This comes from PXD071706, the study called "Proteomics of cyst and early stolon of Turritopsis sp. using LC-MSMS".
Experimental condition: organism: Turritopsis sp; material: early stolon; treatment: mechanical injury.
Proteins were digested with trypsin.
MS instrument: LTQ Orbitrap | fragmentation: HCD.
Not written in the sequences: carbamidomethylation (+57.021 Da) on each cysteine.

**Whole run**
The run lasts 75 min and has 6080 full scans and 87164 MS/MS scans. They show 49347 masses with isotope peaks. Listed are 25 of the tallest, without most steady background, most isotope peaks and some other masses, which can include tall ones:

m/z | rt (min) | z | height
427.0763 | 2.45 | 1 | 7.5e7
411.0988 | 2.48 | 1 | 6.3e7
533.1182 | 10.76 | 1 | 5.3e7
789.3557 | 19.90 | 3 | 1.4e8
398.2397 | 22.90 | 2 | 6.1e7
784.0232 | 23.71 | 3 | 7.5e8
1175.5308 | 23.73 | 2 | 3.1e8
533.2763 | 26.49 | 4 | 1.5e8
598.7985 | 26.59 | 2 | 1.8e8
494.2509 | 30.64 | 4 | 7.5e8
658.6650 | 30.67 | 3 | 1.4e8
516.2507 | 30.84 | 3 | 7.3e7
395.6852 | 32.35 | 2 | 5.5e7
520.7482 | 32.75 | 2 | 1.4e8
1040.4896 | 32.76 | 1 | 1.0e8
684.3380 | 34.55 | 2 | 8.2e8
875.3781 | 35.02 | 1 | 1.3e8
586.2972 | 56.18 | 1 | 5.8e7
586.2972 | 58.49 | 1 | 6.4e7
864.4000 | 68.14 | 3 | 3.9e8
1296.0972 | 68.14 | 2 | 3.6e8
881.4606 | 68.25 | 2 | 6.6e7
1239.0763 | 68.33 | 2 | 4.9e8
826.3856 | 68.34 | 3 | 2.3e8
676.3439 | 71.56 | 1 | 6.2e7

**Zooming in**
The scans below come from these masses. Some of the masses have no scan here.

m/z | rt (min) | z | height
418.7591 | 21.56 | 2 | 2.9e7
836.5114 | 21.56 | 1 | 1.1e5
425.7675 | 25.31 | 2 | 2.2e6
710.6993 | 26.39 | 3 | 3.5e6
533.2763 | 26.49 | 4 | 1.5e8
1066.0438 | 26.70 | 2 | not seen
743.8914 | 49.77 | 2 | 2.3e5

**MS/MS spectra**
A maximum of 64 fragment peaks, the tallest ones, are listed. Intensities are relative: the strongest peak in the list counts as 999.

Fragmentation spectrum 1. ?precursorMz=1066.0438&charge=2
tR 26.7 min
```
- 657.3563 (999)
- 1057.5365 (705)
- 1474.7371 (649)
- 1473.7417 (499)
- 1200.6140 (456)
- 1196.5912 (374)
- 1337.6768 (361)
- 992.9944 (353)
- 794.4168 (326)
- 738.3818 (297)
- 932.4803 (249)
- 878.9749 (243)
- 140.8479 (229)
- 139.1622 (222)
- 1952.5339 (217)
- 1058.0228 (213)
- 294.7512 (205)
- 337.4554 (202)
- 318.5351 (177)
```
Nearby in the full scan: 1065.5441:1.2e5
Ranking:
#1 RDQN[Deamidated]YPGAIAIHHPNVAEK (prob. 30%)
#2 RDQ[Deamidated]NYPGAIAIHHPNVAEK (prob. 25%)
Fragment matches for the first candidate: 657.3563 = y6, 794.4168 = y7, 992.9944 = b18^2, 1057.5365 = parent-NH3^2, 1200.6140 = b11, 1337.6768 = b12, 1474.7371 = b13

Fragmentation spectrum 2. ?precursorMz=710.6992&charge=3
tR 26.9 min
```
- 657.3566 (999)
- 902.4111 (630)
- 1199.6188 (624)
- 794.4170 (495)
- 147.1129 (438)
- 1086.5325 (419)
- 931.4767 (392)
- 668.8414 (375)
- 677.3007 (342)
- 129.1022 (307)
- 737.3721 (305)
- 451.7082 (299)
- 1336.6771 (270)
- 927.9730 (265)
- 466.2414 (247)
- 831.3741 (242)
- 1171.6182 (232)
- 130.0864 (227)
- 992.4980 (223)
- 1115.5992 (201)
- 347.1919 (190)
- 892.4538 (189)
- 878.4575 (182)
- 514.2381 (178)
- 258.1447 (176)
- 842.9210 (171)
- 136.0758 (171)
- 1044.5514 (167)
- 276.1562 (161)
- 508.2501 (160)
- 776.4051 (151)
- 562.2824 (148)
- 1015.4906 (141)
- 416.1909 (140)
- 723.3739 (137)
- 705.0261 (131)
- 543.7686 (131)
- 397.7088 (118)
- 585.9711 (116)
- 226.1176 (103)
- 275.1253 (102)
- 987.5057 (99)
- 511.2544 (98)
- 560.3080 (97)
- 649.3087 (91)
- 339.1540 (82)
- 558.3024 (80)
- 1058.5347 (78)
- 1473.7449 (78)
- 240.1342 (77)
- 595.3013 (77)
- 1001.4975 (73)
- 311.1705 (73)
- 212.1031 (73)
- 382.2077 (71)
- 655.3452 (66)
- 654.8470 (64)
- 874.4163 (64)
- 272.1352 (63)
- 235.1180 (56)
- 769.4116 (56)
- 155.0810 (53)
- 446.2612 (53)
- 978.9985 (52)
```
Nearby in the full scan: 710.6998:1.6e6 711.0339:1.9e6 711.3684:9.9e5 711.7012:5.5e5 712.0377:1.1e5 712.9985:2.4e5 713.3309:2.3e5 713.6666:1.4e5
Ranking:
#1 RDQNYPGAIAIHHPNVAEK (prob. 99%)
Fragment matches: 129.1022 = y1-H2O, 130.0864 = y1-NH3, 136.0758 = immonium Y, 147.1129 = y1, 155.0810 = int(PG), 212.1031 = int(PN), 226.1176 = int(PGA), 235.1180 = int(HP), 258.1447 = y2-H2O, 272.1352 = b2, 275.1253 = int(HH), 276.1562 = y2, 311.1705 = int(PNV), 339.1540 = b5^2, 347.1919 = y3, 382.2077 = int(PNVA), 397.7088 = y7^2, 416.1909 = b7^2, 446.2612 = y4, 451.7082 = b8^2, 466.2414 = y8^2, 508.2501 = b9^2, 511.2544 = int(PNVAE), 514.2381 = b4, 543.7686 = b10^2, 558.3024 = y10^2, 560.3080 = y5, 649.3087 = a5, 657.3566 = y6, 668.8414 = b12^2, 677.3007 = b5, 705.0261 = parent-NH3^3, 737.3721 = b13^2, 776.4051 = y7-H2O, 794.4170 = y7, 831.3741 = b7, 842.9210 = b15^2, 874.4163 = a8, 892.4538 = b16^2, 902.4111 = b8, 927.9730 = b17^2, 931.4767 = y8, 987.5057 = a9, 992.4980 = b18^2, 1015.4906 = b9, 1044.5514 = y9, 1058.5347 = a10, 1086.5325 = b10, 1115.5992 = y10, 1171.6182 = a11, 1199.6188 = b11, 1336.6771 = b12, 1473.7449 = b13

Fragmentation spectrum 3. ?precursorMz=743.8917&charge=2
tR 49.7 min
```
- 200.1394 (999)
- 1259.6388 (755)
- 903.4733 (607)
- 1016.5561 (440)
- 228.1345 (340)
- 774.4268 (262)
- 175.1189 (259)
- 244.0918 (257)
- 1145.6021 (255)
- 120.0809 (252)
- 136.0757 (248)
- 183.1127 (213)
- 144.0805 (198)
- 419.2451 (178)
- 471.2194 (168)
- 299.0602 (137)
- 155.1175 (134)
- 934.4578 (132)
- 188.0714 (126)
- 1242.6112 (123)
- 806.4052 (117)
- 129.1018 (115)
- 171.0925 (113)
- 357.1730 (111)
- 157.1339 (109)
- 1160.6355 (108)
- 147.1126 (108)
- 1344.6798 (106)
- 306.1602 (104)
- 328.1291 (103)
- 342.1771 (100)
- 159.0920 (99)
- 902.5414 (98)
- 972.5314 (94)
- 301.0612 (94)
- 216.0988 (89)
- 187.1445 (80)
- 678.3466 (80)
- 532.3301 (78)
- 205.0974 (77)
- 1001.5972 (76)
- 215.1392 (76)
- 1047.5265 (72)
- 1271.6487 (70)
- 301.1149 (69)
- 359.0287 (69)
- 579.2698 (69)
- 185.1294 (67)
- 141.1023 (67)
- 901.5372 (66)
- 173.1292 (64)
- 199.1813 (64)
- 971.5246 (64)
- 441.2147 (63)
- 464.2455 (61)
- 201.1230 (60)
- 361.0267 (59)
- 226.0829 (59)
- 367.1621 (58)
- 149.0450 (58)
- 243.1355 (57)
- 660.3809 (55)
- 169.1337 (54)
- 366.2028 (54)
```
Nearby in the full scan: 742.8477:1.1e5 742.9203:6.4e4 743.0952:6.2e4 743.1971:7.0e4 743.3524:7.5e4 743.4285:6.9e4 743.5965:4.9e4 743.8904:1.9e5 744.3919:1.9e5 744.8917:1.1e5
Ranking: no reliable match

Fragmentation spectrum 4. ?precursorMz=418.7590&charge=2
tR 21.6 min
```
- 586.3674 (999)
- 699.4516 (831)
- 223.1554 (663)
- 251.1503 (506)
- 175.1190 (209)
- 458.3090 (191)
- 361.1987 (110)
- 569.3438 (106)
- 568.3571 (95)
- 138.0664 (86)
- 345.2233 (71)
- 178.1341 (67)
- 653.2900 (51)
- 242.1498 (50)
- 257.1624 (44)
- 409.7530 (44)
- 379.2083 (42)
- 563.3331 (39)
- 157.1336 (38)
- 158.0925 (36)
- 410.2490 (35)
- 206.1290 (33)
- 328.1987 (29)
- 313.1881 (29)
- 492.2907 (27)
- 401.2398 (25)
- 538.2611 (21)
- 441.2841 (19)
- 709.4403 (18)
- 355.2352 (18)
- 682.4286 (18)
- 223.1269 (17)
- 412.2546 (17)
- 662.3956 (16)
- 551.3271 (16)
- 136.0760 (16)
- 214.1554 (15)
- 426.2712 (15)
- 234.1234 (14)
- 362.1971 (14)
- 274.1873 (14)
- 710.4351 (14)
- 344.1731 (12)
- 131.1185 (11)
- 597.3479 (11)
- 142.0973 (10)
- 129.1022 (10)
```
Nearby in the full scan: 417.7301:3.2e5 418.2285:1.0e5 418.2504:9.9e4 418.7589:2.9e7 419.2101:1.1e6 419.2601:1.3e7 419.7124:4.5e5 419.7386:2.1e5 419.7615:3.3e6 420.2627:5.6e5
Ranking:
#1 HLQLAVR (prob. 99%)
Fragment matches: 158.0925 = y1-NH3, 175.1190 = y1, 214.1554 = int(LQ-CO), 223.1554 = a2, 242.1498 = int(LQ), 251.1503 = b2, 257.1624 = y2-NH3, 274.1873 = y2, 313.1881 = int(QLA), 328.1987 = y3-NH3, 345.2233 = y3, 355.2352 = int(LQL), 361.1987 = b3-H2O, 379.2083 = b3, 409.7530 = parent-H2O^2, 410.2490 = parent-NH3^2, 412.2546 = int(QLAV), 426.2712 = int(LQLA), 441.2841 = y4-NH3, 458.3090 = y4, 492.2907 = b4, 563.3331 = b5, 569.3438 = y5-NH3, 586.3674 = y5, 662.3956 = b6, 682.4286 = y6-NH3, 699.4516 = y6

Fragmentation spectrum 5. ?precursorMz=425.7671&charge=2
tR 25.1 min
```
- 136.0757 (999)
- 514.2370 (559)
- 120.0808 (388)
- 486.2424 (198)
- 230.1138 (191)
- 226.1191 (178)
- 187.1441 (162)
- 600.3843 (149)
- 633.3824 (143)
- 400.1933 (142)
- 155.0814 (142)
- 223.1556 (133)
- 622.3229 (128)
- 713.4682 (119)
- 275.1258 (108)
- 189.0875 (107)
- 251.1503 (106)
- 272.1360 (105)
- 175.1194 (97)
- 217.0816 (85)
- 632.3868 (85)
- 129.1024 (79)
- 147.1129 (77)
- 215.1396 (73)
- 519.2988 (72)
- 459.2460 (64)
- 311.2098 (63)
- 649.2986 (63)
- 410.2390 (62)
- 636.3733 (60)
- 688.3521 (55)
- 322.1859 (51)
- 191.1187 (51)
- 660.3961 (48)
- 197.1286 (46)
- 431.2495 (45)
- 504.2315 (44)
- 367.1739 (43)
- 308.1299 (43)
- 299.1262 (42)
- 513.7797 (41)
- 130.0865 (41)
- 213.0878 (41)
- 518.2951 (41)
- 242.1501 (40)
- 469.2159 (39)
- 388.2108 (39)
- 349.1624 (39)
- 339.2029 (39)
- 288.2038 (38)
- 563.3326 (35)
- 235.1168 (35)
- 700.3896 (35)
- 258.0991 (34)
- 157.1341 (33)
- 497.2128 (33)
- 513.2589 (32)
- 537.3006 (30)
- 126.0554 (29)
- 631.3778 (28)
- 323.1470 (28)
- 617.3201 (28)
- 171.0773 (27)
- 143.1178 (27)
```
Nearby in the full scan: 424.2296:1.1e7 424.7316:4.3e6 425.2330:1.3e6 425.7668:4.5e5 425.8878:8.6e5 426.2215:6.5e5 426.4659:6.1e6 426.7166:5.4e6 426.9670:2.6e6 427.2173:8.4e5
Ranking:
#1 HIAQLIR (prob. 20%)
#2 HLQLAVR[Methyl] (prob. 5%)
Fragment matches for the first candidate: 175.1194 = y1, 223.1556 = a2, 251.1503 = b2, 288.2038 = y2, 322.1859 = b3, 563.3326 = b5, 600.3843 = y5, 713.4682 = y6

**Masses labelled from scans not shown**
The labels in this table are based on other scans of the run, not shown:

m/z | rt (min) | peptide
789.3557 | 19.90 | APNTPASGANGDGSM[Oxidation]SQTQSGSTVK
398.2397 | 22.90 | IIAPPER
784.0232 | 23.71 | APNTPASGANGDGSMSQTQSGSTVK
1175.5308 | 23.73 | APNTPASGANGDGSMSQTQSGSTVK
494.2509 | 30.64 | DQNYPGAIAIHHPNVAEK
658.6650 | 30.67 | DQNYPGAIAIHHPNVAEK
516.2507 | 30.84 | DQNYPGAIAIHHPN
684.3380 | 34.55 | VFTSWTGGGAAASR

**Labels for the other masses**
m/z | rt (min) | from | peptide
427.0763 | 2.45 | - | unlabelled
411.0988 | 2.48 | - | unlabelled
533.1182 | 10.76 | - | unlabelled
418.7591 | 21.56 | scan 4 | HLQLAVR
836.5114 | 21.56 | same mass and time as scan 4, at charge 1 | HLQLAVR
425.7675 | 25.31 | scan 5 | HIAQLIR (only a guess)
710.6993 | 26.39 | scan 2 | RDQNYPGAIAIHHPNVAEK
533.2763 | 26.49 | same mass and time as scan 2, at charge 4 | RDQNYPGAIAIHHPNVAEK
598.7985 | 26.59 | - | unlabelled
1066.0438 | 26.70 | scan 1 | RDQN[Deamidated]YPGAIAIHHPNVAEK (only a guess)
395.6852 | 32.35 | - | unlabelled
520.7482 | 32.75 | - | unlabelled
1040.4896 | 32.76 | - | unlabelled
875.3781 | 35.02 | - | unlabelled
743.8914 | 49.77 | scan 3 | unlabelled
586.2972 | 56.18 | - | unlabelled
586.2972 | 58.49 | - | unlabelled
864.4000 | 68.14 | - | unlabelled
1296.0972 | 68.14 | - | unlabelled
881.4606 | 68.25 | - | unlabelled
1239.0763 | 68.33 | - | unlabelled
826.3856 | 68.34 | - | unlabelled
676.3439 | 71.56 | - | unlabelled